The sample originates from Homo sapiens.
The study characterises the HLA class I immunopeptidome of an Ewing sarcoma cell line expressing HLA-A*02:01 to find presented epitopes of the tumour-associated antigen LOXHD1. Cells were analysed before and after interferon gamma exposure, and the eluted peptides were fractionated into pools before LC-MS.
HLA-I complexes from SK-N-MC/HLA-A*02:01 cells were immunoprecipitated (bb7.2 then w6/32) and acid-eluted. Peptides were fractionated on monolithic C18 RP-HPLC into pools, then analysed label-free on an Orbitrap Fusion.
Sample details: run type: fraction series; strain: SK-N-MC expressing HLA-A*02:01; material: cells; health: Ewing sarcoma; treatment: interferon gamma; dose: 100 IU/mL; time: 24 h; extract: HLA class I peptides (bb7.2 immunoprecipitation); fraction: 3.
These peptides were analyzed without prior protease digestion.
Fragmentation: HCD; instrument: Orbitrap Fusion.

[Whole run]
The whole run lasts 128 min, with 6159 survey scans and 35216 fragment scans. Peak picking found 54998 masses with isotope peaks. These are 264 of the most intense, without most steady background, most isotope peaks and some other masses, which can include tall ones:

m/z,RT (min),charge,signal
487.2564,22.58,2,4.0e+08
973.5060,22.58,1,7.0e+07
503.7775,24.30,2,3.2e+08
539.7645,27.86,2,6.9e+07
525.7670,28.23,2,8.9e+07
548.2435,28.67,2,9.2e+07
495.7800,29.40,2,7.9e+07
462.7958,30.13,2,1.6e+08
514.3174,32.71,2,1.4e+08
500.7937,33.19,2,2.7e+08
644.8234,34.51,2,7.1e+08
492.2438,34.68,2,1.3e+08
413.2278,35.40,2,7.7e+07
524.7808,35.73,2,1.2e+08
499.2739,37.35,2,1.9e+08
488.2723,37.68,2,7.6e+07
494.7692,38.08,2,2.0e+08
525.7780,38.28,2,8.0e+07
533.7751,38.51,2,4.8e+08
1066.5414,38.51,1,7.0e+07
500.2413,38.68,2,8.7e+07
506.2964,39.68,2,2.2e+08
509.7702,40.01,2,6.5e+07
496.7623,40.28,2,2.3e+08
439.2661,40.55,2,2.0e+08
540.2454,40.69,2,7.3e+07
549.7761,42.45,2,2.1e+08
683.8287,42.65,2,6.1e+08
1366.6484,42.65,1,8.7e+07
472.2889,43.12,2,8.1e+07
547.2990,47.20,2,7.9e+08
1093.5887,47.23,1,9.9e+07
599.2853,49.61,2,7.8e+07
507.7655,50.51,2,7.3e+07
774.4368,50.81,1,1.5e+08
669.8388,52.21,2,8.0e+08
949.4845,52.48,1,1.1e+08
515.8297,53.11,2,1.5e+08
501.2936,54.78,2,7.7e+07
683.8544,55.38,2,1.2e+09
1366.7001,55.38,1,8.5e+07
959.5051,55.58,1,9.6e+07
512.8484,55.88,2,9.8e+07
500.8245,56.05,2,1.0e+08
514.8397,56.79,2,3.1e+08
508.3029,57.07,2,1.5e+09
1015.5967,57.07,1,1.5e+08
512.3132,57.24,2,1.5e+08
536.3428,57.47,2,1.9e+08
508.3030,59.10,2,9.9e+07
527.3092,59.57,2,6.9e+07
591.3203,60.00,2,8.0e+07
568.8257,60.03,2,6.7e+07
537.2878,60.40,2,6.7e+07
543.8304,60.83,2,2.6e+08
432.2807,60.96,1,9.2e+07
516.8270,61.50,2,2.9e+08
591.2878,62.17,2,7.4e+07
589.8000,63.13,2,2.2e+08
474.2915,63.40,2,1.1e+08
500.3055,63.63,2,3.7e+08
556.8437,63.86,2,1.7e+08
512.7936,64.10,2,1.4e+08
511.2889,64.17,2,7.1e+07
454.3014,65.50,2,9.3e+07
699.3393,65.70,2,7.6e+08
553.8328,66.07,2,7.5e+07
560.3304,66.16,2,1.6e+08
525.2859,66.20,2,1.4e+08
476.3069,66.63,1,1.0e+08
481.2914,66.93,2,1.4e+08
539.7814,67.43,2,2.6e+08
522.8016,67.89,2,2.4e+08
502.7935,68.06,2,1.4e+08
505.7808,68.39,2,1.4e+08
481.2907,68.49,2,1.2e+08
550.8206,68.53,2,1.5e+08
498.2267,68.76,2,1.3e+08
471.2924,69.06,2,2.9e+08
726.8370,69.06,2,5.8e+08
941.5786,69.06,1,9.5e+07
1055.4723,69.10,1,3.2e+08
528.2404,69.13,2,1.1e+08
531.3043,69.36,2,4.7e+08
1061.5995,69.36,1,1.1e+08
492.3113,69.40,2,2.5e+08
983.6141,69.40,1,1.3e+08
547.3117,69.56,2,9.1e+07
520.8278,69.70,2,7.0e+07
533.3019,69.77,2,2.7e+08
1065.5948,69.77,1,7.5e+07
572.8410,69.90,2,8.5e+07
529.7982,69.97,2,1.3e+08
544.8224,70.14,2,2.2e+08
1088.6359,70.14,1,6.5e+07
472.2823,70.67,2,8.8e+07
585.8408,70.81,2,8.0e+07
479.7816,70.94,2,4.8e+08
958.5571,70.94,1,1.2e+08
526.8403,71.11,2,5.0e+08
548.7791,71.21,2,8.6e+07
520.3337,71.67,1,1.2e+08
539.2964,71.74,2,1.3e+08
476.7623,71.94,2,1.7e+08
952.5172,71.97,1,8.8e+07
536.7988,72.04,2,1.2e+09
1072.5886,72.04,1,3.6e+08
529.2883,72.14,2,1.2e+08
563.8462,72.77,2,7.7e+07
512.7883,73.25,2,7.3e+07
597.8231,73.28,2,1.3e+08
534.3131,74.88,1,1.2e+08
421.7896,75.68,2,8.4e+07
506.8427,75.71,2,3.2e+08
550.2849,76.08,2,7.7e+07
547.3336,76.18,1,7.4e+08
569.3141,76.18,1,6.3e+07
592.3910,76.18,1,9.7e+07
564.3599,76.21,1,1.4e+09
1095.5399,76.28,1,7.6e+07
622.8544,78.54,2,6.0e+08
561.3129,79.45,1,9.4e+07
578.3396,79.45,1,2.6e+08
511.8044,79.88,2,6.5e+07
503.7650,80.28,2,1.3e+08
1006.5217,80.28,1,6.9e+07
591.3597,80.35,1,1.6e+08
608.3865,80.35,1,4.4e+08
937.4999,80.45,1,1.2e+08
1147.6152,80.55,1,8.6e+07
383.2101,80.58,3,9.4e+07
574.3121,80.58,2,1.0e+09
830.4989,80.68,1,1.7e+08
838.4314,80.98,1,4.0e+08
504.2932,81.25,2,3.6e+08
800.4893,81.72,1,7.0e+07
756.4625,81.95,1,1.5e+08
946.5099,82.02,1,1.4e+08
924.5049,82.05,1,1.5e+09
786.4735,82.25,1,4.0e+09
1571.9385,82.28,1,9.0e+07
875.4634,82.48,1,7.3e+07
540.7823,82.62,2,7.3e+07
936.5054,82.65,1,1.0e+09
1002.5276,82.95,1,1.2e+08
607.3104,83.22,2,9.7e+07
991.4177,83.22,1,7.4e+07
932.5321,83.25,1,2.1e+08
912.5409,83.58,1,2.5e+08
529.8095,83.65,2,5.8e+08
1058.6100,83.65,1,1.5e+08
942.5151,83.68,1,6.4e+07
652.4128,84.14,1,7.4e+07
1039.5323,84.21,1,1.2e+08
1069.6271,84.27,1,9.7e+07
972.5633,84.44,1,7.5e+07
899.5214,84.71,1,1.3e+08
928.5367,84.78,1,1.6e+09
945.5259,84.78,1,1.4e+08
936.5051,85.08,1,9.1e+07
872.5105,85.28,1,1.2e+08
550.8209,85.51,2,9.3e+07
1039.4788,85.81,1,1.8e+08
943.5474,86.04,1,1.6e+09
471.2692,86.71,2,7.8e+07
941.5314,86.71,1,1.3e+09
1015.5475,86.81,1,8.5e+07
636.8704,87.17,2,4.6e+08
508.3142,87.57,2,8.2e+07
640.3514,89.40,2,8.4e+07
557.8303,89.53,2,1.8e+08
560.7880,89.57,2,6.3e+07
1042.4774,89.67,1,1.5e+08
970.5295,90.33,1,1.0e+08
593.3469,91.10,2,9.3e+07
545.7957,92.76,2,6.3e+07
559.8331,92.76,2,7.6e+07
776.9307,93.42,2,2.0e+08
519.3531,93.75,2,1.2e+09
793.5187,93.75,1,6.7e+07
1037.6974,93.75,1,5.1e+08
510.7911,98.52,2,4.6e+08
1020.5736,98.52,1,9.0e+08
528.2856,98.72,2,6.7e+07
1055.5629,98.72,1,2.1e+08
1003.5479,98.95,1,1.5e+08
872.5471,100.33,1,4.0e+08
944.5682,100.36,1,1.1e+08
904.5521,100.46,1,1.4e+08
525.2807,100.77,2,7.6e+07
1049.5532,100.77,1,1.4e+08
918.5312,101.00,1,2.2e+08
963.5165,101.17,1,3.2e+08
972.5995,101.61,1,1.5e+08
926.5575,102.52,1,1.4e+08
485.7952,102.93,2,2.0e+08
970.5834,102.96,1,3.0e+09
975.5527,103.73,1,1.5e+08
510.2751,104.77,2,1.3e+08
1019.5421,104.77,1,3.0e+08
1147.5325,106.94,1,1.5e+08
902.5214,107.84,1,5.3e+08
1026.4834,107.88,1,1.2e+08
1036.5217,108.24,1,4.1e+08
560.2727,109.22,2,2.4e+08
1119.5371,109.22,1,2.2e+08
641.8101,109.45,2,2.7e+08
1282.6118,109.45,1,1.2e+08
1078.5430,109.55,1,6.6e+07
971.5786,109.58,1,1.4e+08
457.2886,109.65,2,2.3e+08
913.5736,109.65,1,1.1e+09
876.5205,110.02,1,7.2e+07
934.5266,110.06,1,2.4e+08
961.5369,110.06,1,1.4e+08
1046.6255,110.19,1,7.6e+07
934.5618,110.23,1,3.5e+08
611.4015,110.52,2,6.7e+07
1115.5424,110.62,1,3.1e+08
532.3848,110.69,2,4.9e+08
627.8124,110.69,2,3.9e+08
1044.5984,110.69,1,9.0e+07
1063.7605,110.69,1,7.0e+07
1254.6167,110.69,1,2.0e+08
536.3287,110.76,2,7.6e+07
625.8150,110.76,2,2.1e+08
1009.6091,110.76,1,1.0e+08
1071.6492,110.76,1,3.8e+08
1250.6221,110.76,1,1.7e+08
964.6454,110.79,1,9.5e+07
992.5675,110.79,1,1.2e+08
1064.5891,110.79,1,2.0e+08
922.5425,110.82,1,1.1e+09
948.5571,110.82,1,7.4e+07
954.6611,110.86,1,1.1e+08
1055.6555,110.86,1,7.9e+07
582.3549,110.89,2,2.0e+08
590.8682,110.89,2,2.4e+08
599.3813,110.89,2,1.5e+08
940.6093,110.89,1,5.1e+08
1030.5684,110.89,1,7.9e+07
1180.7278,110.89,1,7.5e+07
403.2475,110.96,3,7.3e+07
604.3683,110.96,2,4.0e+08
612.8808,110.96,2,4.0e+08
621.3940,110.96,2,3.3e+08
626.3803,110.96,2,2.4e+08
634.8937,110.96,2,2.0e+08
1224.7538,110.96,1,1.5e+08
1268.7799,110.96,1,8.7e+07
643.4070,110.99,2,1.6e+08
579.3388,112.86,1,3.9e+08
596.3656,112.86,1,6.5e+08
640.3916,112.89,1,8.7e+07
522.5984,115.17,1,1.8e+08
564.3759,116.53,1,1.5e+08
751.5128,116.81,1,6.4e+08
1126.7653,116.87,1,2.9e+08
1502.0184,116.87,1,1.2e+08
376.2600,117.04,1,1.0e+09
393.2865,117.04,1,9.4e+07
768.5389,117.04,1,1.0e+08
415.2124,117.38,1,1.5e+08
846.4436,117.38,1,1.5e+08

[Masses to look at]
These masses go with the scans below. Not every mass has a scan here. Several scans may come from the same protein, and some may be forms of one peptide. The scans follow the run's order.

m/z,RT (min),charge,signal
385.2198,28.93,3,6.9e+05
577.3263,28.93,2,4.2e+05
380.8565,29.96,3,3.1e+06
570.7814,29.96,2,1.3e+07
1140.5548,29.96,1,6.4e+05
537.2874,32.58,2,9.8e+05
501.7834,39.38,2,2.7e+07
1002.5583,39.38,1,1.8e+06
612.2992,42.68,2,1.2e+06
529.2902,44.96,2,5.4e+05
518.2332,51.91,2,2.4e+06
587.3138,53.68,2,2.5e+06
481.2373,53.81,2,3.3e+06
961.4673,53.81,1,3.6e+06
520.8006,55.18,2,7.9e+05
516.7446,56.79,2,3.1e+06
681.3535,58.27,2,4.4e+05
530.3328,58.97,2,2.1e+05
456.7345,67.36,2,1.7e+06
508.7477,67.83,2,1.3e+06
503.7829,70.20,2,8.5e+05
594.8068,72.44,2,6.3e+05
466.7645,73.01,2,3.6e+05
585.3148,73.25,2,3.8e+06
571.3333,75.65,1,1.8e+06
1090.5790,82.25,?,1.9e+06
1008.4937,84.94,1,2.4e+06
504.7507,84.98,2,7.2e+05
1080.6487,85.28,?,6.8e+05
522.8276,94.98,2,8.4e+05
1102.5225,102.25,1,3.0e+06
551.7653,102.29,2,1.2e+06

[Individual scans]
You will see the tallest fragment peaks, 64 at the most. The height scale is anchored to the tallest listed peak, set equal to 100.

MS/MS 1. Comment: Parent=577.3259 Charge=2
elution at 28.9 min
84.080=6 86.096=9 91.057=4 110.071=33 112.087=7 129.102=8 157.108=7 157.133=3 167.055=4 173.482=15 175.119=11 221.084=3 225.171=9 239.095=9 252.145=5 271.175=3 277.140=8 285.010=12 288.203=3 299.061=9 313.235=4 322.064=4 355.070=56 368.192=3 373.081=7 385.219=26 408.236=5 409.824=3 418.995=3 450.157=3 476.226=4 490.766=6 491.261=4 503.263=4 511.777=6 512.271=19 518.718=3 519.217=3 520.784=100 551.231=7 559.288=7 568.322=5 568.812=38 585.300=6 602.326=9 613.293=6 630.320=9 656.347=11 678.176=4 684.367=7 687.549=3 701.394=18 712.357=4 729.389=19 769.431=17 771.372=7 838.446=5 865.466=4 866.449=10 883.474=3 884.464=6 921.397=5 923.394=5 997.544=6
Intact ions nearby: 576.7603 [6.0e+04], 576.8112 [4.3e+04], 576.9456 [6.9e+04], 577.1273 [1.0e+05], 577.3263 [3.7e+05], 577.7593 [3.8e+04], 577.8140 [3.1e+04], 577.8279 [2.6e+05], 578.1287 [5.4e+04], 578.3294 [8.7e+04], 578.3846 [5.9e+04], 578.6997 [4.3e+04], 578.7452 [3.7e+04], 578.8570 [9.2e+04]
Peak annotations: 288.203: y_2 +RI, 769.431: y_7, 884.464: y_8 +D, 997.544: y_9 +L, 385.219: b_3 +RLD, 559.288: b_5 +SS, 630.320: b_6 +A, 729.389: b_7 +V, 866.449: b_8 +H, 511.777: b_9++ +R, 271.175: y_2-NH3, 408.236: y_3-NH3, 490.766: y_9-NH3++, 368.192: b_3-NH3, 613.293: b_6-NH3, 712.357: b_7-NH3, 503.263: b_9-NH3++, 602.326: a_6, 701.394: a_7, 568.322: p-H2O++, 568.812: p-NH3++, 86.096: imm L/I, 110.071: imm H, 112.087: imm R-NH3
Matches:
1. RLDSSAVHRI | high, 99%
Source protein: Intermembrane lipid transfer protein VPS13B (VPS13B, Q7Z7G8)

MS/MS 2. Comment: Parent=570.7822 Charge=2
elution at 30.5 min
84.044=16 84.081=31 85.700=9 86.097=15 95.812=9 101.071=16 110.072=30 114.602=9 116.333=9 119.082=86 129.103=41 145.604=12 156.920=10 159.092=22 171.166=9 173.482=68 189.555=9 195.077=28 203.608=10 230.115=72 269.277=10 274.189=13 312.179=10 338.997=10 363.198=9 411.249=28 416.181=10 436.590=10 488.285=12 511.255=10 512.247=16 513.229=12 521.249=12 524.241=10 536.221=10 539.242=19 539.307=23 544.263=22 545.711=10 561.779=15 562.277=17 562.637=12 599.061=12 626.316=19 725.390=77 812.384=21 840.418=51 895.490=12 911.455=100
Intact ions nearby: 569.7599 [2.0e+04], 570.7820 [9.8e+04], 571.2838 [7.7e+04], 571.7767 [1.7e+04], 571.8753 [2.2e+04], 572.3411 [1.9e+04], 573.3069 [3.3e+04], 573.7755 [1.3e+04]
Peak annotations: 274.189: y_2 +RV, 411.249: y_3 +H, 539.307: y_4 +Q, 725.390: y_5 +W, 363.198: y_5++, 840.418: y_6 +D, 911.455: y_7 +A, 230.115: b_2 +TQ, 416.181: b_4 +AD, 512.247: b_8++, 511.255: y_8-H2O++, 561.779: p-H2O++, 562.277: p-NH3++, 84.044: imm Q-NH3, 101.071: imm Q, 110.072: imm H, 159.092: imm W
Matches:
1. TQADWQHRV | high, 99%
Source protein: Alpha-ketoglutarate-dependent dioxygenase alkB homolog 3 (ALKBH3, Q96Q83)

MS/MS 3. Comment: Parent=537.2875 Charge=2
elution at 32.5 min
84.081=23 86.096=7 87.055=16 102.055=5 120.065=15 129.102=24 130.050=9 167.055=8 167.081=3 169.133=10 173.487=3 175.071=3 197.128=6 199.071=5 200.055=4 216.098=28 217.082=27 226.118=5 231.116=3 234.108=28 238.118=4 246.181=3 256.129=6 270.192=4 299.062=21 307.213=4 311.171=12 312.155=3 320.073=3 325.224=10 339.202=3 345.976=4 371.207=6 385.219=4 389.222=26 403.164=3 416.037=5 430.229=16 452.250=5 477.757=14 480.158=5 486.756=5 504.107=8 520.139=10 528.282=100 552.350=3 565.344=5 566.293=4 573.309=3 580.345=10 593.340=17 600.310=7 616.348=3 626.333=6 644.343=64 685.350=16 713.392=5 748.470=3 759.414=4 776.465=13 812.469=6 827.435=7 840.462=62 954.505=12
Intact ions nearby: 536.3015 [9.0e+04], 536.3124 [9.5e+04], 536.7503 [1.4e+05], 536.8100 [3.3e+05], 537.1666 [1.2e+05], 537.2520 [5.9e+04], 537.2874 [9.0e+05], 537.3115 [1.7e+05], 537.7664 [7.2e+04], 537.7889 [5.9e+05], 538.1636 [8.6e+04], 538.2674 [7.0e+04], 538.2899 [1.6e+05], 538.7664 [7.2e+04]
Peak annotations: 120.065: y_1 +T, 234.108: y_2 +N, 430.229: y_4 +PV, 685.350: y_7 +PSA, 389.222: b_3 +KLM[Oxidation], 573.309: b_5 +PS, 644.343: b_6 +A, 840.462: b_8 +PV, 954.505: b_9 +N, 477.757: b_9++, 102.055: y_1-H2O, 216.098: y_2-H2O, 217.082: y_2-NH3, 325.224: b_3-CH4SO, 580.345: b_6-CH4SO, 626.333: b_6-H2O, 776.465: b_8-CH4SO, 616.348: a_6, 812.469: a_8, 528.282: p-H2O++, 169.133: int PV-CO, 197.128: int PV, 238.118: int PSA-H2O, 256.129: int PSA, 311.171: int PVN, 403.164: int M[Oxidation]PSA, 452.250: int PSAPV, 566.293: int PSAPVN, 84.081: imm K-NH3, 86.096: imm L/I, 87.055: imm N
Matches:
1. KLM[Oxidation]PSAPVNT | high, 99%
Source protein: Nibrin (NBN, O60934)
Probable co-eluting peptide: RIDTNLNKV (2+), giving 246.181: y_2, 270.192: b_2, 385.219: b_3, 600.310: b_5, 713.392: b_6, 827.435: b_7

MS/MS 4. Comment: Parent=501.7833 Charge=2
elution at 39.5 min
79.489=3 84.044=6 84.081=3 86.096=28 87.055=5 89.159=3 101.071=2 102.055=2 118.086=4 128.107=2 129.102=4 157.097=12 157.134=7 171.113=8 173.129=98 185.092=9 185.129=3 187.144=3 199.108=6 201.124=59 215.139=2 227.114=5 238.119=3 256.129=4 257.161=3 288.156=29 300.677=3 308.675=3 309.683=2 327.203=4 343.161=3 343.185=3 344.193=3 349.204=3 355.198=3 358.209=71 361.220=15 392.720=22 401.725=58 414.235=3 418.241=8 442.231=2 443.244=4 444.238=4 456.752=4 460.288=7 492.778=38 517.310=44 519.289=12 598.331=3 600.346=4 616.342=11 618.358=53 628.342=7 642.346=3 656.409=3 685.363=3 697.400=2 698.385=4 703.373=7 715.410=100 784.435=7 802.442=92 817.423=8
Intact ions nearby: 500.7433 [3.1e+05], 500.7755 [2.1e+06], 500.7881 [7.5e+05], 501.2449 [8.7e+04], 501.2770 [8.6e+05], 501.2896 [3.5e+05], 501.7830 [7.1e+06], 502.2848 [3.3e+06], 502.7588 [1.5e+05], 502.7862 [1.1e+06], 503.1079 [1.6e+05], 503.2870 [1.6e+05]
Peak annotations: 118.086: y_1 +V, 361.220: y_3 +SR, 460.288: y_4 +V, 517.310: y_5 +G, 618.358: y_6 +T, 309.683: y_6++, 715.410: y_7 +P, 358.209: y_7++, 802.442: y_8 +S, 401.725: y_8++, 201.124: b_2 +SL, 288.156: b_3 +S, 642.346: b_7, 443.244: b_9++ +SR, 257.161: y_2-NH3, 344.193: y_3-NH3, 600.346: y_6-H2O, 300.677: y_6-H2O++, 697.400: y_7-H2O, 698.385: y_7-NH3, 349.204: y_7-H2O++, 784.435: y_8-H2O, 392.720: y_8-H2O++, 173.129: a_2, 492.778: p-H2O++, 129.102: int GV-CO, 157.097: int GV, 171.113: int PT-CO, 185.092: int SP, 199.108: int PT, 238.119: int PTG-H2O, 256.129: int PTG, 343.161: int SPTG, 355.198: int PTGV, 442.231: int PTGVS, 598.331: int PTGVSR, 86.096: imm L/I
Matches:
1. SLSPTGVSRV | high, 99%
Source protein: Alpha-ketoglutarate-dependent dioxygenase alkB homolog 3 (ALKBH3, Q96Q83)

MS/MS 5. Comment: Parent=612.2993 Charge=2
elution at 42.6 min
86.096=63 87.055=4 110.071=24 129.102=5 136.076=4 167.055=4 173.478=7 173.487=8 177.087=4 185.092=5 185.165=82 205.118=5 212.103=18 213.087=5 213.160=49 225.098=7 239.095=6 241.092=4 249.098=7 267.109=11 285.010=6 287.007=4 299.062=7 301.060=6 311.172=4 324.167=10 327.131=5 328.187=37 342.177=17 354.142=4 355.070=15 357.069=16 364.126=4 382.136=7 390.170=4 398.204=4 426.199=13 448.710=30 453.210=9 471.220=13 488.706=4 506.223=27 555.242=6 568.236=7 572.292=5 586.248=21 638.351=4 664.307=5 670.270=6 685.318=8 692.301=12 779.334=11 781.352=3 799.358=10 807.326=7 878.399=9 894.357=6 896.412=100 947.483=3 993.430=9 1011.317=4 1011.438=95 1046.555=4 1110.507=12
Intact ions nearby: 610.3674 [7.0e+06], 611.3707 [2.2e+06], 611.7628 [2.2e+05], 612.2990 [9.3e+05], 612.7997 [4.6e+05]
Peak annotations: 205.118: y_2 +SV, 342.177: y_3 +H, 471.220: y_4 +E, 586.248: y_5 +D, 685.318: y_6 +V, 799.358: y_7 +N, 896.412: y_8 +P, 448.710: y_8++, 1011.438: y_9 +D, 506.223: y_9++, 1110.507: y_10 +V, 213.160: b_2 +IV, 328.187: b_3 +D, 638.351: b_6 +PNV, 324.167: y_3-H2O, 453.210: y_4-H2O, 568.236: y_5-H2O, 781.352: y_7-H2O, 878.399: y_8-H2O, 993.430: y_9-H2O, 185.165: a_2, 185.092: int DP-CO, 212.103: int PN, 213.087: int DP, 225.098: int HS, 249.098: int EH-H2O, 267.109: int EH, 311.172: int PNV, 327.131: int DPN, 354.142: int EHS, 364.126: int DEH-H2O, 382.136: int DEH, 426.199: int VDPN, 555.242: int PNVDE, 692.301: int PNVDEH, 86.096: imm L/I, 87.055: imm N, 110.071: imm H
Matches:
1. IVDPNVDEHSV | high, 99%
Source protein: Filamin-A (FLNA, P21333) (or a close relative)

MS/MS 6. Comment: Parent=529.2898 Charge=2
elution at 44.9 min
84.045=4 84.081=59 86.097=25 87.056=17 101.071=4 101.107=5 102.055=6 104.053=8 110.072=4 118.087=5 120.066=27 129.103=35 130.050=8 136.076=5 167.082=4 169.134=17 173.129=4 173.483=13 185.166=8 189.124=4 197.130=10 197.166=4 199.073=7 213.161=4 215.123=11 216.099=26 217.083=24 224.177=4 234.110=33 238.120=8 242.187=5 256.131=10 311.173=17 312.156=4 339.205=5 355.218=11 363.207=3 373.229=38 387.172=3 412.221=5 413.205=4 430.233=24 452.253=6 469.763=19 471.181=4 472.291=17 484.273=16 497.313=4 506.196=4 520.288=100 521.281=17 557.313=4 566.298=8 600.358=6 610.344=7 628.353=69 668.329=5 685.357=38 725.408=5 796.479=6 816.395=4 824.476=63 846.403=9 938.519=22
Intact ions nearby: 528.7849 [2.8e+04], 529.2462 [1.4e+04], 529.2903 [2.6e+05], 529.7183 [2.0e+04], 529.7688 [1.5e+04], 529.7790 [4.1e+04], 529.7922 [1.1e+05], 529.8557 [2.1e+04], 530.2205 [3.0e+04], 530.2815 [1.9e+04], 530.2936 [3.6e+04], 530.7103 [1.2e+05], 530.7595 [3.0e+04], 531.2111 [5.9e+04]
Against scan 3, this peptide measures about 16.00 Da lighter. The peaks in common include that scan's y_1, y_2, y_4 and y_7. Moved by the same mass: that scan's b_3 to 373.229, b_5 to 557.313, b_6 to 628.353, b_8 to 824.476, b_9 to 938.519.
Peak annotations: 120.066: y_1 +T, 234.110: y_2 +N, 430.233: y_4 +PV, 685.357: y_7 +PSA, 816.395: y_8 +M, 242.187: b_2 +KL, 373.229: b_3 +M, 557.313: b_5 +PS, 628.353: b_6 +A, 725.408: b_7 +P, 363.207: b_7++, 824.476: b_8 +V, 938.519: b_9 +N, 469.763: b_9++, 102.055: y_1-H2O, 216.099: y_2-H2O, 217.083: y_2-NH3, 412.221: y_4-H2O, 413.205: y_4-NH3, 668.329: y_7-NH3, 224.177: b_2-H2O, 355.218: b_3-H2O, 610.344: b_6-H2O, 101.107: a_1, 600.358: a_6, 796.479: a_8, 520.288: p-H2O++, 169.134: int PV-CO, 197.130: int PV, 238.120: int PSA-H2O, 256.131: int PSA, 311.173: int PVN, 387.172: int MPSA, 452.253: int PSAPV, 566.298: int PSAPVN, 84.081: imm K-NH3, 86.097: imm L/I, 87.056: imm N, 104.053: imm M
Matches:
1. KLMPSAPVNT | high, 99%
Source protein: Nibrin (NBN, O60934)

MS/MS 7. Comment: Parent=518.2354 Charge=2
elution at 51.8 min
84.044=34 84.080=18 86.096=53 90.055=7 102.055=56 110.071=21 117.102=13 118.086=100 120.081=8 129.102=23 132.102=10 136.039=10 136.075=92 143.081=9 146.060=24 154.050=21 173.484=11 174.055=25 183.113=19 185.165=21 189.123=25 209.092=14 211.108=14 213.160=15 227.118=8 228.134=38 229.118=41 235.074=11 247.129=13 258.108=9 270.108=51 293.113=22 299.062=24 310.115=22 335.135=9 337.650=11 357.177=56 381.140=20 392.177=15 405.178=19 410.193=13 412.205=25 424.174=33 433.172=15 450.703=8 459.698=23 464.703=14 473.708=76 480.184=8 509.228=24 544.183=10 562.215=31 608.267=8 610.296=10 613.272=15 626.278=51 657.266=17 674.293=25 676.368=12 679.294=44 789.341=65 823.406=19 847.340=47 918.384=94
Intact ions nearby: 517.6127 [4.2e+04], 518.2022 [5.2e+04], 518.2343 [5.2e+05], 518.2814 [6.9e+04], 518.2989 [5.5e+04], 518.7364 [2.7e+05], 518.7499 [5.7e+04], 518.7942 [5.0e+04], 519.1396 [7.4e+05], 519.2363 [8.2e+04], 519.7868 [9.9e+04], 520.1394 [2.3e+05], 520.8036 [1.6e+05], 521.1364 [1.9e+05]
Peak annotations: 118.086: y_1 +V, 247.129: y_2 +E, 410.193: y_3 +Y, 679.294: y_6 +PGD, 228.134: b_2 +VQ, 357.177: b_3 +E, 626.278: b_6 +PGD, 789.341: b_7 +Y, 918.384: b_8 +E, 229.118: y_2-H2O, 211.108: b_2-NH3, 608.267: b_6-H2O, 509.228: p-H2O++, 270.108: int PGD, 433.172: int PGDY, 562.215: int PGDYE, 84.044: imm E-H2O, 102.055: imm E, 136.075: imm Y
Matches:
1. VQEPGDYEV | high, 99%
Source protein: Filamin-A (FLNA, P21333) (or a close relative)

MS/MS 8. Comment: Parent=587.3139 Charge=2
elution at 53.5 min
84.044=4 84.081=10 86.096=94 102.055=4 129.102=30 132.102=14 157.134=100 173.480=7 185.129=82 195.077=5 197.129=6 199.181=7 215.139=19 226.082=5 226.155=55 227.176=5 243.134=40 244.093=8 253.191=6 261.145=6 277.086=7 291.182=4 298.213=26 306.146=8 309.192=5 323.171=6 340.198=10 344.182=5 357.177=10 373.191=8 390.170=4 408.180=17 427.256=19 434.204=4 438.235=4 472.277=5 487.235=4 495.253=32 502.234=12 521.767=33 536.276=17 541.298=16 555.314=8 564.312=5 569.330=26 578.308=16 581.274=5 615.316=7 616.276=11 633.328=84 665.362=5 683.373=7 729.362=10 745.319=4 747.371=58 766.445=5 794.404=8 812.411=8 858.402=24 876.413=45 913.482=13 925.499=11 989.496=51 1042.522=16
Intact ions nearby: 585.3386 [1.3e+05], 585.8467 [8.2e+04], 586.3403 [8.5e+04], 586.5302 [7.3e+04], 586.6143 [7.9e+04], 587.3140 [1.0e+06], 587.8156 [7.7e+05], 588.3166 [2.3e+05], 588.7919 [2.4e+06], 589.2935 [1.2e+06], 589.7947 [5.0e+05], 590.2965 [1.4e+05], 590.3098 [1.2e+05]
Peak annotations: 132.102: y_1 +L, 261.145: y_2 +E, 408.180: y_3 +M[Oxidation], 536.276: y_4 +K, 633.328: y_5 +P, 747.371: y_6 +N, 876.413: y_7 +E, 989.496: y_8 +L, 495.253: y_8++, 185.129: b_2 +AL, 298.213: b_3 +L, 427.256: b_4 +E, 541.298: b_5 +N, 766.445: b_7 +PK, 913.482: b_8 +M[Oxidation], 1042.522: b_9 +E, 521.767: b_9++, 243.134: y_2-H2O, 344.182: y_3-CH4SO, 390.170: y_3-H2O, 472.277: y_4-CH4SO, 569.330: y_5-CH4SO, 615.316: y_5-H2O, 683.373: y_6-CH4SO, 729.362: y_6-H2O, 812.411: y_7-CH4SO, 858.402: y_7-H2O, 925.499: y_8-CH4SO, 157.134: a_2, 555.314: p-CH4SO++, 578.308: p-H2O++, 199.181: int LL-CO, 226.082: int EN-H2O, 226.155: int PK, 227.176: int LL, 244.093: int EN, 277.086: int M[Oxidation]E, 340.198: int NPK, 357.177: int LEN, 373.191: int PKM[Oxidation], 487.235: int NPKM[Oxidation], 502.234: int PKM[Oxidation]E, 84.044: imm E-H2O, 84.081: imm K-NH3, 86.096: imm L/I, 102.055: imm E
Matches:
1. ALLENPKM[Oxidation]EL | high, 99%
Source protein: Serine/threonine-protein kinase PDIK1L (PDIK1L, Q8N165) (or a close relative)

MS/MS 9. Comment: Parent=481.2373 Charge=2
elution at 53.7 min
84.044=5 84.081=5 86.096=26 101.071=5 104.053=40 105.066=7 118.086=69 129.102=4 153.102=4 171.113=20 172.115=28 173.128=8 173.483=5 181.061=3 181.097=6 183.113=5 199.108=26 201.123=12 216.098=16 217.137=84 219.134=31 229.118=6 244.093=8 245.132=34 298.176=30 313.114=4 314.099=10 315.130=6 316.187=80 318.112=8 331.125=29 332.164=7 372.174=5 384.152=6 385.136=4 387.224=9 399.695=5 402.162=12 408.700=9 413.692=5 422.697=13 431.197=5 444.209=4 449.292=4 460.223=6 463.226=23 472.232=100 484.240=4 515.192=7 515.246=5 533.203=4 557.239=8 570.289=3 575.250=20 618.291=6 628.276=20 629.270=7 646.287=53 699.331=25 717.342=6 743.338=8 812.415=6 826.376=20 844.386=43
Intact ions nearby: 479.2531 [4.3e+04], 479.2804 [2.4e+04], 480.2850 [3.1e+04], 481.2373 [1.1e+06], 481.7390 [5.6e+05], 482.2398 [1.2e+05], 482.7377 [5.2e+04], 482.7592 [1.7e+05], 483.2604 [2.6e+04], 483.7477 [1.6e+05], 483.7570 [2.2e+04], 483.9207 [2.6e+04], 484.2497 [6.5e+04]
Peak annotations: 118.086: y_1 +V, 219.134: y_2 +T, 316.187: y_3 +P, 387.224: y_4 +A, 717.342: y_7 +SQD, 245.132: b_2 +ML, 332.164: b_3 +S, 460.223: b_4 +Q, 575.250: b_5 +D, 646.287: b_6 +A, 743.338: b_7 +P, 844.386: b_8 +T, 201.123: y_2-H2O, 298.176: y_3-H2O, 484.240: y_5-H2O, 699.331: y_7-H2O, 812.415: y_8-H2O, 557.239: b_5-H2O, 628.276: b_6-H2O, 826.376: b_8-H2O, 217.137: a_2, 618.291: a_6, 472.232: p-H2O++, 171.113: int PT-CO, 181.097: int PT-H2O, 199.108: int PT, 216.098: int SQ, 244.093: int QD, 313.114: int SQD-H2O, 315.130: int QDA, 331.125: int SQD, 402.162: int SQDA, 444.209: int LSQD, 84.044: imm Q-NH3, 86.096: imm L/I, 101.071: imm Q, 104.053: imm M
Matches:
1. MLSQDAPTV | high, 99%
Source protein: Nibrin (NBN, O60934)

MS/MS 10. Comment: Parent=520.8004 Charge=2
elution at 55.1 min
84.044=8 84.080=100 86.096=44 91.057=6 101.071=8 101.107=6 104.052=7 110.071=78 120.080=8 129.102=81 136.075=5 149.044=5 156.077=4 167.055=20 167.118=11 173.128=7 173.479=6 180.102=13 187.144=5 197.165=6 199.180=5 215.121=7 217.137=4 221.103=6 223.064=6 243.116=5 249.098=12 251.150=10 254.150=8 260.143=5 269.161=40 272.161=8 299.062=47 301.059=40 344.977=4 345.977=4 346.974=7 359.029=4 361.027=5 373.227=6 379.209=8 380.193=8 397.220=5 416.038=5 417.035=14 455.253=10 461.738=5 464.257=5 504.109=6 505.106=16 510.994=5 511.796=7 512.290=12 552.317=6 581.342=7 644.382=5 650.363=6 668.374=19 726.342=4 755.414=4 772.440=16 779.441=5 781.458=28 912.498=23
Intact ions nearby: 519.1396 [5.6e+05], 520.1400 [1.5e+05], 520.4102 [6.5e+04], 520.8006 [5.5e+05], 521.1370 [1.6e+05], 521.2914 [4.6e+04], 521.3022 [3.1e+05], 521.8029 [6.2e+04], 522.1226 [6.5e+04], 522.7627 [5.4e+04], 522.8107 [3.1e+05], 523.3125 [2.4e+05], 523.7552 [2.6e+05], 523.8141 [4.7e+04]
Peak annotations: 269.161: y_2 +HL, 397.220: y_3 +Q, 581.342: y_5 +AL, 668.374: y_6 +S, 781.458: y_7 +L, 912.498: y_8 +M, 260.143: b_2 +KM, 373.227: b_3 +L, 644.382: b_6 +SAL, 772.440: b_7 +Q, 455.253: b_8++ +H, 251.150: y_2-H2O, 379.209: y_3-H2O, 380.193: y_3-NH3, 650.363: y_6-H2O, 243.116: b_2-NH3, 755.414: b_7-NH3, 101.107: a_1, 511.796: p-H2O++, 512.290: p-NH3++, 254.150: int LSA-H2O, 272.161: int LSA, 84.044: imm Q-NH3, 84.080: imm K-NH3, 86.096: imm L/I, 101.071: imm Q, 104.052: imm M, 110.071: imm H
Matches:
1. KMLSALQHL | high, 99%
Source protein: F-box/LRR-repeat protein 18 (FBXL18, Q96ME1)

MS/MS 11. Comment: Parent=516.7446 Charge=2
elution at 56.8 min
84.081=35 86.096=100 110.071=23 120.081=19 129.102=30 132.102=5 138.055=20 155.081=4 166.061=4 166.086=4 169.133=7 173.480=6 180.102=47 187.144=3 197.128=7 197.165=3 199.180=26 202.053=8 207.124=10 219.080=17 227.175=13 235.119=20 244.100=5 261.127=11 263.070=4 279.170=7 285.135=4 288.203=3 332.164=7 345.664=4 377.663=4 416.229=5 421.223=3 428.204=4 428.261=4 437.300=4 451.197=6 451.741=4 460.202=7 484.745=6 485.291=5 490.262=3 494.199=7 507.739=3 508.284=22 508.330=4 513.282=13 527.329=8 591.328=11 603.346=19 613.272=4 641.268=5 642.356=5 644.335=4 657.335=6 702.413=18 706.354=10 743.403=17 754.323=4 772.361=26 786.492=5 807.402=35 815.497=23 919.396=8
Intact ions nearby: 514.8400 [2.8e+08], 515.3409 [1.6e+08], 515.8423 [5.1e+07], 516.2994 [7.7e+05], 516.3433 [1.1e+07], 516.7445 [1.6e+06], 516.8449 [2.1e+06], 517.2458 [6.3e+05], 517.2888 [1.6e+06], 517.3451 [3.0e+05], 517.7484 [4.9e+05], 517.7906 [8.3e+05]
Peak annotations: 132.102: y_1 +L, 279.170: y_2 +F, 416.229: y_3 +H, 513.282: y_4 +P, 657.335: y_6 +GS, 772.361: y_7 +D, 919.396: y_8 +M[Oxidation], 460.202: y_8++, 261.127: b_2 +LM[Oxidation], 754.323: b_7, 377.663: b_7++, 451.197: b_8++ +F, 428.204: y_8-CH4SO++, 197.128: b_2-CH4SO, 484.745: p-CH4SO++, 507.739: p-H2O++, 86.096: imm L/I, 110.071: imm H, 120.081: imm F
Matches:
1. LM[Oxidation]DGSPHFL | high, 99%
Source protein: Intermembrane lipid transfer protein VPS13B (VPS13B, Q7Z7G8)

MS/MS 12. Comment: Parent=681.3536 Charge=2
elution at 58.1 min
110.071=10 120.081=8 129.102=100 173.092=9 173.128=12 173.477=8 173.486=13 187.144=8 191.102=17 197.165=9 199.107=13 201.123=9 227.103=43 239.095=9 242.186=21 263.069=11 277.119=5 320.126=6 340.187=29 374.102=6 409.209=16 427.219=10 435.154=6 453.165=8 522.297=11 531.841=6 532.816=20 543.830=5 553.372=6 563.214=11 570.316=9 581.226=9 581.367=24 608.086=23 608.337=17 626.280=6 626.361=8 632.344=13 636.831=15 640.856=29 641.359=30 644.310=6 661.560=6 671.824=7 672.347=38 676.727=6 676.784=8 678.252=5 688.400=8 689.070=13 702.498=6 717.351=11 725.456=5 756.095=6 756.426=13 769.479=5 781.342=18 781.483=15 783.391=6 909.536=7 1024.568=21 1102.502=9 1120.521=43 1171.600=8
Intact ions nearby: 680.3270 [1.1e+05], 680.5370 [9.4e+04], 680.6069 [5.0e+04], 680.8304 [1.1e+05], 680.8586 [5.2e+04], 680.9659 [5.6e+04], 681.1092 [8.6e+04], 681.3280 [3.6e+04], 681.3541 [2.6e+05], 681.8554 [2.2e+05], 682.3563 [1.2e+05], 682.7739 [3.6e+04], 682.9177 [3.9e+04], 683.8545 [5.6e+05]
Peak annotations: 191.102: y_2 +TA, 453.165: y_4 +DM[Oxidation], 581.226: y_5 +Q, 781.342: y_7 +SI, 1120.521: y_10 +PEI, 242.186: b_2 +KI, 581.367: b_5 +PEI, 781.483: b_7 +SI, 909.536: b_8 +Q, 1024.568: b_9 +D, 1171.600: b_10 +M[Oxidation], 636.831: b_11++ +T, 173.092: y_2-H2O, 320.126: y_3-H2O, 435.154: y_4-H2O, 563.214: y_5-H2O, 1102.502: y_10-H2O, 553.372: a_5, 672.347: p-H2O++, 340.187: int IPE, 427.219: int PEIS
Matches:
1. KIPEISIQDM[Oxidation]TA | high, 99%
Source protein: Filamin-A (FLNA, P21333)

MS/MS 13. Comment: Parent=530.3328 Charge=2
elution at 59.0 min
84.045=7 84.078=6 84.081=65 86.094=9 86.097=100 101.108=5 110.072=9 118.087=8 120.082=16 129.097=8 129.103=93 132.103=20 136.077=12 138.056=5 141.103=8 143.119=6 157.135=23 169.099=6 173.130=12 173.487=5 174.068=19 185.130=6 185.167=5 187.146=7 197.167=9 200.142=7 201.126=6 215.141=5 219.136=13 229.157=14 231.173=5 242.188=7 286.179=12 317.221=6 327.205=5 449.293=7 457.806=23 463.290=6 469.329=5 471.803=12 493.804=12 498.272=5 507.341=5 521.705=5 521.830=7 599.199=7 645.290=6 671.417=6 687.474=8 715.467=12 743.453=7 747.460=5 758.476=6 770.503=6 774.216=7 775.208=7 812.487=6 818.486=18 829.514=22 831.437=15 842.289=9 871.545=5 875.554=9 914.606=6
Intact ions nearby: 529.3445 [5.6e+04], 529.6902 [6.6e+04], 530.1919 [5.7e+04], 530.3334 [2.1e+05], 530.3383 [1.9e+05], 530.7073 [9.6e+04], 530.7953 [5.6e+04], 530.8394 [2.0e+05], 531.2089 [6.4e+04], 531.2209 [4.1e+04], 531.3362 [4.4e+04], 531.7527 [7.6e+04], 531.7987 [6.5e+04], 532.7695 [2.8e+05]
Peak annotations: 132.103: y_1 +I, 317.221: y_3 +KG, 671.417: y_7, 818.486: y_8 +F, 242.188: b_2 +KI, 743.453: b_7, 871.545: b_8 +K, 327.205: y_7-H2O++, 101.108: a_1, 84.081: imm K-NH3, 86.097: imm L/I, 120.082: imm F
Matches:
1. KIFSGPLKGI | fairly high, 90%
2. KIPQLYKAV | very low, 10%
Source protein: Zinc phosphodiesterase ELAC protein 2 (ELAC2, Q9BQ52)

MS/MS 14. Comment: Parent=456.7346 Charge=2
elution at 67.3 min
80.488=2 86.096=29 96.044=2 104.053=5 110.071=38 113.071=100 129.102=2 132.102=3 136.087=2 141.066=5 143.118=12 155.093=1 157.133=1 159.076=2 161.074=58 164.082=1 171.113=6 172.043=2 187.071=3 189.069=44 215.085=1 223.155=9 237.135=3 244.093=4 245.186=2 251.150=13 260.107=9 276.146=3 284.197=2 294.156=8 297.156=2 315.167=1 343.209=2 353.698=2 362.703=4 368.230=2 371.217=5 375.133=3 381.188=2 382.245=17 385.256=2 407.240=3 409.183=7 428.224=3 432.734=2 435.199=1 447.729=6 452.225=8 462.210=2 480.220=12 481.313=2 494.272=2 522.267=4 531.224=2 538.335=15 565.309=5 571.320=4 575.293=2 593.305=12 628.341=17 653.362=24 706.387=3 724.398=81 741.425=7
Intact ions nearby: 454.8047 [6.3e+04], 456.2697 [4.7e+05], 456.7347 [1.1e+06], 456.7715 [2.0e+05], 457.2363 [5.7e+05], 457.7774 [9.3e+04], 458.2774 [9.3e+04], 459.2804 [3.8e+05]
Peak annotations: 132.102: y_1 +L, 245.186: y_2 +L, 382.245: y_3 +H, 481.313: y_4 +V, 538.335: y_5 +G, 653.362: y_6 +D, 724.398: y_7 +A, 362.703: y_7++, 428.224: y_8++ +M, 189.069: b_2 +GM, 260.107: b_3 +A, 375.133: b_4 +D, 531.224: b_6 +GV, 706.387: y_7-H2O, 353.698: y_7-H2O++, 161.074: a_2, 447.729: p-H2O++, 159.076: int AD-CO, 187.071: int AD, 223.155: int HL-CO, 237.135: int VH, 244.093: int ADG, 251.150: int HL, 294.156: int GVH, 407.240: int GVHL, 409.183: int DGVH, 86.096: imm L/I, 104.053: imm M, 110.071: imm H
Matches:
1. GMADGVHLL | high, 99%
Source protein: F-box/LRR-repeat protein 18 (FBXL18, Q96ME1)

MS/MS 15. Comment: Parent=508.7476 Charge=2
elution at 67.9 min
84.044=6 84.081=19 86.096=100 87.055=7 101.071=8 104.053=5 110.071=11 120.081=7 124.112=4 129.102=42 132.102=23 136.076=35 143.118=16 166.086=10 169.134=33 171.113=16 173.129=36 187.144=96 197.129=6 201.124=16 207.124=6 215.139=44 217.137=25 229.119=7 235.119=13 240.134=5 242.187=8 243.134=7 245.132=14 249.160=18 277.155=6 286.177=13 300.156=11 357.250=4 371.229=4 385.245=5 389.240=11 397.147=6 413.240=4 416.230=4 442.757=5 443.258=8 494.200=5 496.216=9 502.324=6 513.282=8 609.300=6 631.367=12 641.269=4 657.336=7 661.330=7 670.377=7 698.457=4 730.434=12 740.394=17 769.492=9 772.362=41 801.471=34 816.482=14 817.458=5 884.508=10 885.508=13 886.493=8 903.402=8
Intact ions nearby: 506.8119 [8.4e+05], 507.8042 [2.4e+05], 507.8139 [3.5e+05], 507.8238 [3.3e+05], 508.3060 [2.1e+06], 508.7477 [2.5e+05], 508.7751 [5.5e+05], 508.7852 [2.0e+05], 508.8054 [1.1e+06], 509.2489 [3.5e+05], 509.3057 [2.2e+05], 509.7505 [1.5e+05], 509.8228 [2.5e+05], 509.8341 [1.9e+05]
Compared with scan 11, the neutral mass is about 15.99 Da lighter. The peaks in common include scan 11's y_1, y_3, y_4, y_6 and y_7. Shifted by that mass: that scan's b_2 to 245.132, y_8 to 903.402.
Peak annotations: 132.102: y_1 +L, 416.230: y_3 +HF, 513.282: y_4 +P, 657.336: y_6 +GS, 772.362: y_7 +D, 903.402: y_8 +M, 245.132: b_2 +LM, 217.137: a_2, 86.096: imm L/I, 104.053: imm M, 110.071: imm H, 120.081: imm F
Matches:
1. LMDGSPHFL | high, 99%
Source protein: Intermembrane lipid transfer protein VPS13B (VPS13B, Q7Z7G8)
Probable co-eluting peptide: TLAVEIKEL (2+), giving 215.139: b_2, 286.177: b_3, 385.245: b_4, 389.240: y_3, 502.324: y_4, 631.367: y_5, 730.434: y_6, 801.471: y_7, 884.508: b_8

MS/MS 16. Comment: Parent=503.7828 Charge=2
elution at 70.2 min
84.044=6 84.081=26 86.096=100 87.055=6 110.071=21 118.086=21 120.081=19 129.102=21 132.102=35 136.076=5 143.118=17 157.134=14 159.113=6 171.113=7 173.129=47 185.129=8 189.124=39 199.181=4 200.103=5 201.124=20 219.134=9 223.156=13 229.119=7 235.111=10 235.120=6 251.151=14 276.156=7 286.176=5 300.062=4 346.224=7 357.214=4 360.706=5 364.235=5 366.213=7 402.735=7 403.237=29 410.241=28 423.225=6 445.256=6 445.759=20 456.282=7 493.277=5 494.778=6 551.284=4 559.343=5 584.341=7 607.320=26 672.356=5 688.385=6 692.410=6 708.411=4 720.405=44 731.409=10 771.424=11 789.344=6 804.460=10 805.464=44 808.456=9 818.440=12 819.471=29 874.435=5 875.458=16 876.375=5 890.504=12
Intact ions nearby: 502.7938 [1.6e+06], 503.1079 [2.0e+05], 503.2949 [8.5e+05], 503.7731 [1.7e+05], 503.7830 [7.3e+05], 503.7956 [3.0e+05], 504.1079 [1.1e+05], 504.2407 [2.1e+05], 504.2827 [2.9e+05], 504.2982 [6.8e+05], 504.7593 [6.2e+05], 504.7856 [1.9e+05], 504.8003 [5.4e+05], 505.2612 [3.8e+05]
Peak annotations: 132.102: y_1 +L, 189.124: y_2 +G, 276.156: y_3 +S, 423.225: y_4 +F, 551.284: y_5 +Q, 357.214: b_3 +KLD, 456.282: b_4 +V, 584.341: b_5 +Q, 731.409: b_6 +F, 818.440: b_7 +S, 875.458: b_8 +G, 171.113: y_2-H2O, 494.778: p-H2O++, 84.044: imm Q-NH3, 84.081: imm K-NH3, 86.096: imm L/I, 120.081: imm F
Matches:
1. KLDVQFSGL | high, 99%
Source protein: Filamin-A (FLNA, P21333)
Probable co-eluting peptide: HIIENIVAV (2+), giving 118.086: y_1, 251.151: b_2, 364.235: b_3, 493.277: b_4, 607.320: b_5, 720.405: b_6, 819.471: b_7, 890.504: b_8

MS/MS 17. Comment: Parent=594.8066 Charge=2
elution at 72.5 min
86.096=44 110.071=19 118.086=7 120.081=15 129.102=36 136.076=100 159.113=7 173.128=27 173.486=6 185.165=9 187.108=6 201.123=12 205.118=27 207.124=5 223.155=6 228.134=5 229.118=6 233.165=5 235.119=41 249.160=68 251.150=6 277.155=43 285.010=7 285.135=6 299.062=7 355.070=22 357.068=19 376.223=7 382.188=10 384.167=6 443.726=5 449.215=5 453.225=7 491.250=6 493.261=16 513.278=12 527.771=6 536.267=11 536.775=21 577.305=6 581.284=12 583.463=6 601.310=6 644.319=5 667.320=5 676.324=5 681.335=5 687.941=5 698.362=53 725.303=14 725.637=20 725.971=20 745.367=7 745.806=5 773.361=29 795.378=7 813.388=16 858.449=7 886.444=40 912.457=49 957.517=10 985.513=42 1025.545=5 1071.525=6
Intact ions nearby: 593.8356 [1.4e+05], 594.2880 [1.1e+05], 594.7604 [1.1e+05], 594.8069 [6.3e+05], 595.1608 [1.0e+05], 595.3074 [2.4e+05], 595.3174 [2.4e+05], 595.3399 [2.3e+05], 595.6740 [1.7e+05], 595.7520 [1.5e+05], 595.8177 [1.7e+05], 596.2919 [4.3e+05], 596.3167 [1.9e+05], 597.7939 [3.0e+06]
Peak annotations: 118.086: y_1 +V, 601.310: y_5, 698.362: y_6 +P, 813.388: y_7 +D, 912.457: y_8 +V, 1025.545: y_9 +L, 513.278: y_9++, 277.155: b_2 +YL, 376.223: b_3 +V, 491.250: b_4 +D, 1071.525: b_9, 536.267: b_9++, 228.134: y_2-H2O, 229.118: y_2-NH3, 681.335: y_6-NH3, 795.378: y_7-H2O, 249.160: a_2, 207.124: int PH-CO, 235.119: int PH, 285.135: int HF, 382.188: int PHF, 449.215: int VDPH, 453.225: int PHFA, 581.284: int PHFAQ, 86.096: imm L/I, 110.071: imm H, 120.081: imm F, 136.076: imm Y
Matches:
1. YLVDPHFAQV | high, 99%
Source protein: Intermembrane lipid transfer protein VPS13B (VPS13B, Q7Z7G8)
Probable co-eluting peptide: RQLDMELVSV (2+), giving 205.118: y_2, 644.319: b_5, 773.361: b_6, 886.444: b_7, 985.513: b_8

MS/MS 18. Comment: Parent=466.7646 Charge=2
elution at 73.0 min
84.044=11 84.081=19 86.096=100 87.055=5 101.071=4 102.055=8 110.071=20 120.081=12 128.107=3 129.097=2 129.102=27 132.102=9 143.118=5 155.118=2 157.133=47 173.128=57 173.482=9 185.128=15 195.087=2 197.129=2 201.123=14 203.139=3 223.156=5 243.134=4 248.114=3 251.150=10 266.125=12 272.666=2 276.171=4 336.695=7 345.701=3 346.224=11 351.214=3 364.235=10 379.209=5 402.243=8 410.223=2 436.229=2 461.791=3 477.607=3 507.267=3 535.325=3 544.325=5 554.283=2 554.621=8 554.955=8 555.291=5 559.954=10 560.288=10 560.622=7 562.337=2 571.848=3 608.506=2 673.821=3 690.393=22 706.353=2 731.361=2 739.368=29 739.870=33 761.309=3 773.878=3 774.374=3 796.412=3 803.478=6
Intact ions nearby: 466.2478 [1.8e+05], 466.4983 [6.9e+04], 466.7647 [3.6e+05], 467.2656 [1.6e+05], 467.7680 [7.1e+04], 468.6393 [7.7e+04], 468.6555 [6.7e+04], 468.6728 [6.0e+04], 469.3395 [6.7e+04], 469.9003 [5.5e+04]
Peak annotations: nothing assigned
Matches: no peptide assigned

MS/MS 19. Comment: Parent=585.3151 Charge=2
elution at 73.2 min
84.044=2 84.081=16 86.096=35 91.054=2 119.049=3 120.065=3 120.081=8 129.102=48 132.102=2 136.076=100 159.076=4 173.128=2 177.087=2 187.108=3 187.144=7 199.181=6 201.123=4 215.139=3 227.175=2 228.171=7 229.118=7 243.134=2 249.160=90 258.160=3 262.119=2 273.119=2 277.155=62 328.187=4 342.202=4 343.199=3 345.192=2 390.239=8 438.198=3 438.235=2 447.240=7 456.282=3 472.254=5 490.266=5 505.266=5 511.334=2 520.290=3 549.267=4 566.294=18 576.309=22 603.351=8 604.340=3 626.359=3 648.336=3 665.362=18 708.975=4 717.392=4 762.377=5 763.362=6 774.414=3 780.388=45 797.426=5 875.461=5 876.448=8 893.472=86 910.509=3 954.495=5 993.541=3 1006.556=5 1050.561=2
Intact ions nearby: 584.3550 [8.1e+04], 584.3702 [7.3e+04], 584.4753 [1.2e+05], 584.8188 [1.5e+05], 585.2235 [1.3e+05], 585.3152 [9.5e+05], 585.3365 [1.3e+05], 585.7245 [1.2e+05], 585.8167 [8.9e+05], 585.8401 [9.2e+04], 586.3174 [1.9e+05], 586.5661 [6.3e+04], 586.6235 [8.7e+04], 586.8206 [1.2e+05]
Peak annotations: 120.065: y_1 +T, 177.087: y_2 +G, 438.198: y_4 +FN, 566.294: y_5 +K, 665.362: y_6 +V, 780.388: y_7 +D, 893.472: y_8 +I, 447.240: y_8++, 1006.556: y_9 +L, 277.155: b_2 +YL, 390.239: b_3 +I, 505.266: b_4 +D, 604.340: b_5 +V, 993.541: b_8 +KFN, 1050.561: b_9 +G, 159.076: y_2-H2O, 273.119: y_3-H2O, 549.267: y_5-NH3, 648.336: y_6-NH3, 762.377: y_7-H2O, 763.362: y_7-NH3, 875.461: y_8-H2O, 876.448: y_8-NH3, 438.235: y_8-H2O++, 249.160: a_2, 576.309: p-H2O++, 199.181: int LI-CO, 201.123: int ID-CO, 227.175: int LI, 228.171: int VK, 229.118: int ID, 262.119: int FN, 328.187: int IDV, 342.202: int LID, 343.199: int DVK, 456.282: int IDVK, 490.266: int DVKF, 84.081: imm K-NH3, 86.096: imm L/I, 120.081: imm F, 136.076: imm Y
Matches:
1. YLIDVKFNGT | high, 99%
Source protein: Filamin-A (FLNA, P21333)

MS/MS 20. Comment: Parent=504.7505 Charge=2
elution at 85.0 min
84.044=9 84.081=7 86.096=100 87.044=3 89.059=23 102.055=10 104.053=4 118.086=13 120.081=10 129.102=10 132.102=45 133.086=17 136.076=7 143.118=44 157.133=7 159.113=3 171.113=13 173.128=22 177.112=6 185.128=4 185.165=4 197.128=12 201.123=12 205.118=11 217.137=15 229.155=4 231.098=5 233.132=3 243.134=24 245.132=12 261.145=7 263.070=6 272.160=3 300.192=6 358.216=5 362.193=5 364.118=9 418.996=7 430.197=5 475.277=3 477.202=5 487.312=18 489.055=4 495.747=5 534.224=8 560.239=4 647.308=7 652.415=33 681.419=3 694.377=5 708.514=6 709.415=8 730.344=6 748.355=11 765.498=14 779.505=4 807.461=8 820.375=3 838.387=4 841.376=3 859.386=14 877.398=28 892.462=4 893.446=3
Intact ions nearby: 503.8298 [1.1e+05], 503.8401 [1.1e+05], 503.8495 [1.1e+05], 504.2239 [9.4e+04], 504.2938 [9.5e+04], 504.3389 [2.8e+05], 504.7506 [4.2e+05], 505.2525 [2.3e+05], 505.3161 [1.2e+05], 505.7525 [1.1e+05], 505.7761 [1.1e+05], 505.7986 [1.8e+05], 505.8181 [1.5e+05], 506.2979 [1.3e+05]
Peak annotations: 132.102: y_1 +L, 261.145: y_2 +E, 362.193: y_3 +T, 475.277: y_4 +L, 838.387: y_7 +TDM[Oxidation], 171.113: b_2 +GI, 272.160: b_3 +T, 534.224: b_5 +DM[Oxidation], 647.308: b_6 +L, 748.355: b_7 +T, 877.398: b_8 +E, 243.134: y_2-H2O, 820.375: y_7-H2O, 730.344: b_7-H2O, 859.386: b_8-H2O, 143.118: a_2, 495.747: p-H2O++, 231.098: int TE, 263.070: int DM[Oxidation], 364.118: int TDM[Oxidation], 477.202: int ITDM[Oxidation], 84.044: imm E-H2O, 86.096: imm L/I, 102.055: imm E, 104.053: imm M
Matches:
1. GITDM[Oxidation]LTEL | high, 99%
Source protein: DNA polymerase beta (POLB, P06746)

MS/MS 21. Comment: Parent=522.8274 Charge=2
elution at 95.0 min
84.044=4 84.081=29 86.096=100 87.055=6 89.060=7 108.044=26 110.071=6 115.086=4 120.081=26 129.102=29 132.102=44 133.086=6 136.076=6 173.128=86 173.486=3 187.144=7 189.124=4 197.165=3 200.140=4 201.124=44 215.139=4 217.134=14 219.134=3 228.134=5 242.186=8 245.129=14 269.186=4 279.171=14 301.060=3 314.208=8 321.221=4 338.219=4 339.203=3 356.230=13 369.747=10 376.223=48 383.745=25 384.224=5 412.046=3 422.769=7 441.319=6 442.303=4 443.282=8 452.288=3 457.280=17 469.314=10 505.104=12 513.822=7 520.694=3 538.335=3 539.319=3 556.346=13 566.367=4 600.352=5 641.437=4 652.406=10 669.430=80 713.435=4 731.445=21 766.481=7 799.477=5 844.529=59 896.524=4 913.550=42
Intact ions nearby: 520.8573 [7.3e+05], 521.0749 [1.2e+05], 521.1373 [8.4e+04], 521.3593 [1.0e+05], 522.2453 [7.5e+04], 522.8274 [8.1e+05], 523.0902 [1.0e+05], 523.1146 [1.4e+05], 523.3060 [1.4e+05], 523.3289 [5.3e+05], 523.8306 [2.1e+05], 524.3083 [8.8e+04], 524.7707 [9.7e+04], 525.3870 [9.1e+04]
Peak annotations: 132.102: y_1 +L, 279.171: y_2 +F, 376.223: y_3 +P, 731.445: y_6 +KNL, 844.529: y_7 +L, 422.769: y_7++, 201.124: b_2 +SL, 314.208: b_3 +L, 442.303: b_4 +K, 556.346: b_5 +N, 669.430: b_6 +L, 766.481: b_7 +P, 383.745: b_7++, 913.550: b_8 +F, 457.280: b_8++, 538.335: b_5-H2O, 539.319: b_5-NH3, 652.406: b_6-NH3, 896.524: b_8-NH3, 173.128: a_2, 641.437: a_6, 513.822: p-H2O++, 200.140: int NL-CO, 217.134: int PF-CO, 228.134: int NL, 242.186: int LK, 245.129: int PF, 356.230: int LKN, 469.314: int LLKN, 84.081: imm K-NH3, 86.096: imm L/I, 87.055: imm N, 120.081: imm F
Matches:
1. SLLKNLPFL | high, 99%
Source protein: F-box/LRR-repeat protein 18 (FBXL18, Q96ME1)

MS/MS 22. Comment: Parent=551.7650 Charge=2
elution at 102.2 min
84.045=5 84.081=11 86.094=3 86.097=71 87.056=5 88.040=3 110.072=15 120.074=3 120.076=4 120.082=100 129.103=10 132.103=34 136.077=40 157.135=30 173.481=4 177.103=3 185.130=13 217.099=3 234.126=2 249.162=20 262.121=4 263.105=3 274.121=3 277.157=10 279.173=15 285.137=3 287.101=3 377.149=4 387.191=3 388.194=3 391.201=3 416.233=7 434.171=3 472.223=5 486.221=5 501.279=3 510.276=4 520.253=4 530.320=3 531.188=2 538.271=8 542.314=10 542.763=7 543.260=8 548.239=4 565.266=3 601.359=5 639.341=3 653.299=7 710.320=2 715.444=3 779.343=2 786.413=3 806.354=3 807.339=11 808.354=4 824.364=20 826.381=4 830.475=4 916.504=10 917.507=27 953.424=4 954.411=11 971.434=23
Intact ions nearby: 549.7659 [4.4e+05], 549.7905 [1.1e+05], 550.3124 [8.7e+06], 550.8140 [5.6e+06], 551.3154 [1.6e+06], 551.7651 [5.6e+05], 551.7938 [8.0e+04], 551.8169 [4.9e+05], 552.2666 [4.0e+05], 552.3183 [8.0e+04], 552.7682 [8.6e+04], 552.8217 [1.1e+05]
Peak annotations: 132.103: y_1 +L, 279.173: y_2 +F, 565.266: y_5 +DGN, 826.381: y_8 +GGF, 277.157: b_2 +YL, 391.201: b_4 +GG, 538.271: b_5 +F, 653.299: b_6 +D, 710.320: b_7 +G, 824.364: b_8 +N, 971.434: b_9 +F, 548.239: y_5-NH3, 806.354: b_8-H2O, 807.339: b_8-NH3, 953.424: b_9-H2O, 954.411: b_9-NH3, 249.162: a_2, 510.276: a_5, 542.763: p-H2O++, 543.260: p-NH3++, 234.126: int NF-CO, 262.121: int NF, 263.105: int FD, 287.101: int DGN, 377.149: int GGFD, 434.171: int FDGN, 86.097: imm L/I, 87.056: imm N, 88.040: imm D, 120.082: imm F, 136.077: imm Y
Matches:
1. YLGGFDGNFL | high, 99%
Source protein: Protein O-mannosyl-transferase 1 (POMT1, Q9Y6A1)

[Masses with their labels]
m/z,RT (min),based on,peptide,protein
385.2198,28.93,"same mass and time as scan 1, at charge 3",RLDSSAVHRI,VPS13B
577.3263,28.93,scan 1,RLDSSAVHRI,VPS13B
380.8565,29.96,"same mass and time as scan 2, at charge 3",TQADWQHRV,ALKBH3
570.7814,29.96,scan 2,TQADWQHRV,ALKBH3
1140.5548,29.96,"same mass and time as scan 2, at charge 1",TQADWQHRV,ALKBH3
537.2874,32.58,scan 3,KLM[Oxidation]PSAPVNT,NBN
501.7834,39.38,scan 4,SLSPTGVSRV,ALKBH3
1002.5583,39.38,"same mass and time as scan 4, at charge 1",SLSPTGVSRV,ALKBH3
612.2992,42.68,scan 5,IVDPNVDEHSV,FLNA (or a close relative)
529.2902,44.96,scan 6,KLMPSAPVNT,NBN
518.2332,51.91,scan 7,VQEPGDYEV,FLNA (or a close relative)
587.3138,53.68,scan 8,ALLENPKM[Oxidation]EL,PDIK1L (or a close relative)
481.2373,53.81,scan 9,MLSQDAPTV,NBN
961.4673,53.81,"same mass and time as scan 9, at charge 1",MLSQDAPTV,NBN
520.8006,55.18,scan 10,KMLSALQHL,FBXL18
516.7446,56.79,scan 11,LM[Oxidation]DGSPHFL,VPS13B
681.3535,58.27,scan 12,KIPEISIQDM[Oxidation]TA,FLNA
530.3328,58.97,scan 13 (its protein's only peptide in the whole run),KIFSGPLKGI,ELAC2 (rests on one peptide)
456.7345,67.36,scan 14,GMADGVHLL,FBXL18
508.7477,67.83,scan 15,LMDGSPHFL,VPS13B
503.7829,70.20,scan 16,KLDVQFSGL,FLNA
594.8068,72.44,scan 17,YLVDPHFAQV,VPS13B
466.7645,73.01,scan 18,unknown,-
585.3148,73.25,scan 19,YLIDVKFNGT,FLNA
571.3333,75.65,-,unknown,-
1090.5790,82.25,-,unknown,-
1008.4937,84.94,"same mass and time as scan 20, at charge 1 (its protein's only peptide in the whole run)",GITDM[Oxidation]LTEL,POLB (rests on one peptide)
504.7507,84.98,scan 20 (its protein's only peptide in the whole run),GITDM[Oxidation]LTEL,POLB (rests on one peptide)
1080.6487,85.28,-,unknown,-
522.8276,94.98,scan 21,SLLKNLPFL,FBXL18
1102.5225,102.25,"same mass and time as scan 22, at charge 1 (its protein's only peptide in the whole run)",YLGGFDGNFL,POMT1 (rests on one peptide)
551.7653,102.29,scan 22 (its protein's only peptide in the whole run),YLGGFDGNFL,POMT1 (rests on one peptide)

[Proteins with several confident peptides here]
- Scans 1, 11, 15 and 17: 3 peptides of Intermembrane lipid transfer protein VPS13B (VPS13B, Q7Z7G8). These scans cover residues 585-594, 1481-1489 and 3995-4004 of its 4022 residues.
- Scans 2 and 4: 2 peptides of Alpha-ketoglutarate-dependent dioxygenase alkB homolog 3 (ALKBH3, Q96Q83). These scans cover residues 81-90 and 251-259 of its 286 residues.
- Scans 3, 6 and 9: 2 peptides of Nibrin (NBN, O60934). These scans cover residues 351-360 and 395-403 of its 754 residues.
- Scans 5, 7, 12, 16 and 19: 5 peptides of Filamin-A (FLNA, P21333). These scans cover residues 247-257, 906-914, 2165-2176, 2299-2307 and 2400-2409 of its 2647 residues. 2 of the peptides could also come from a close relative.
- Scans 10, 14 and 21: 3 peptides of F-box/LRR-repeat protein 18 (FBXL18, Q96ME1). These scans cover residues 21-29, 138-146 and 477-485 of its 718 residues.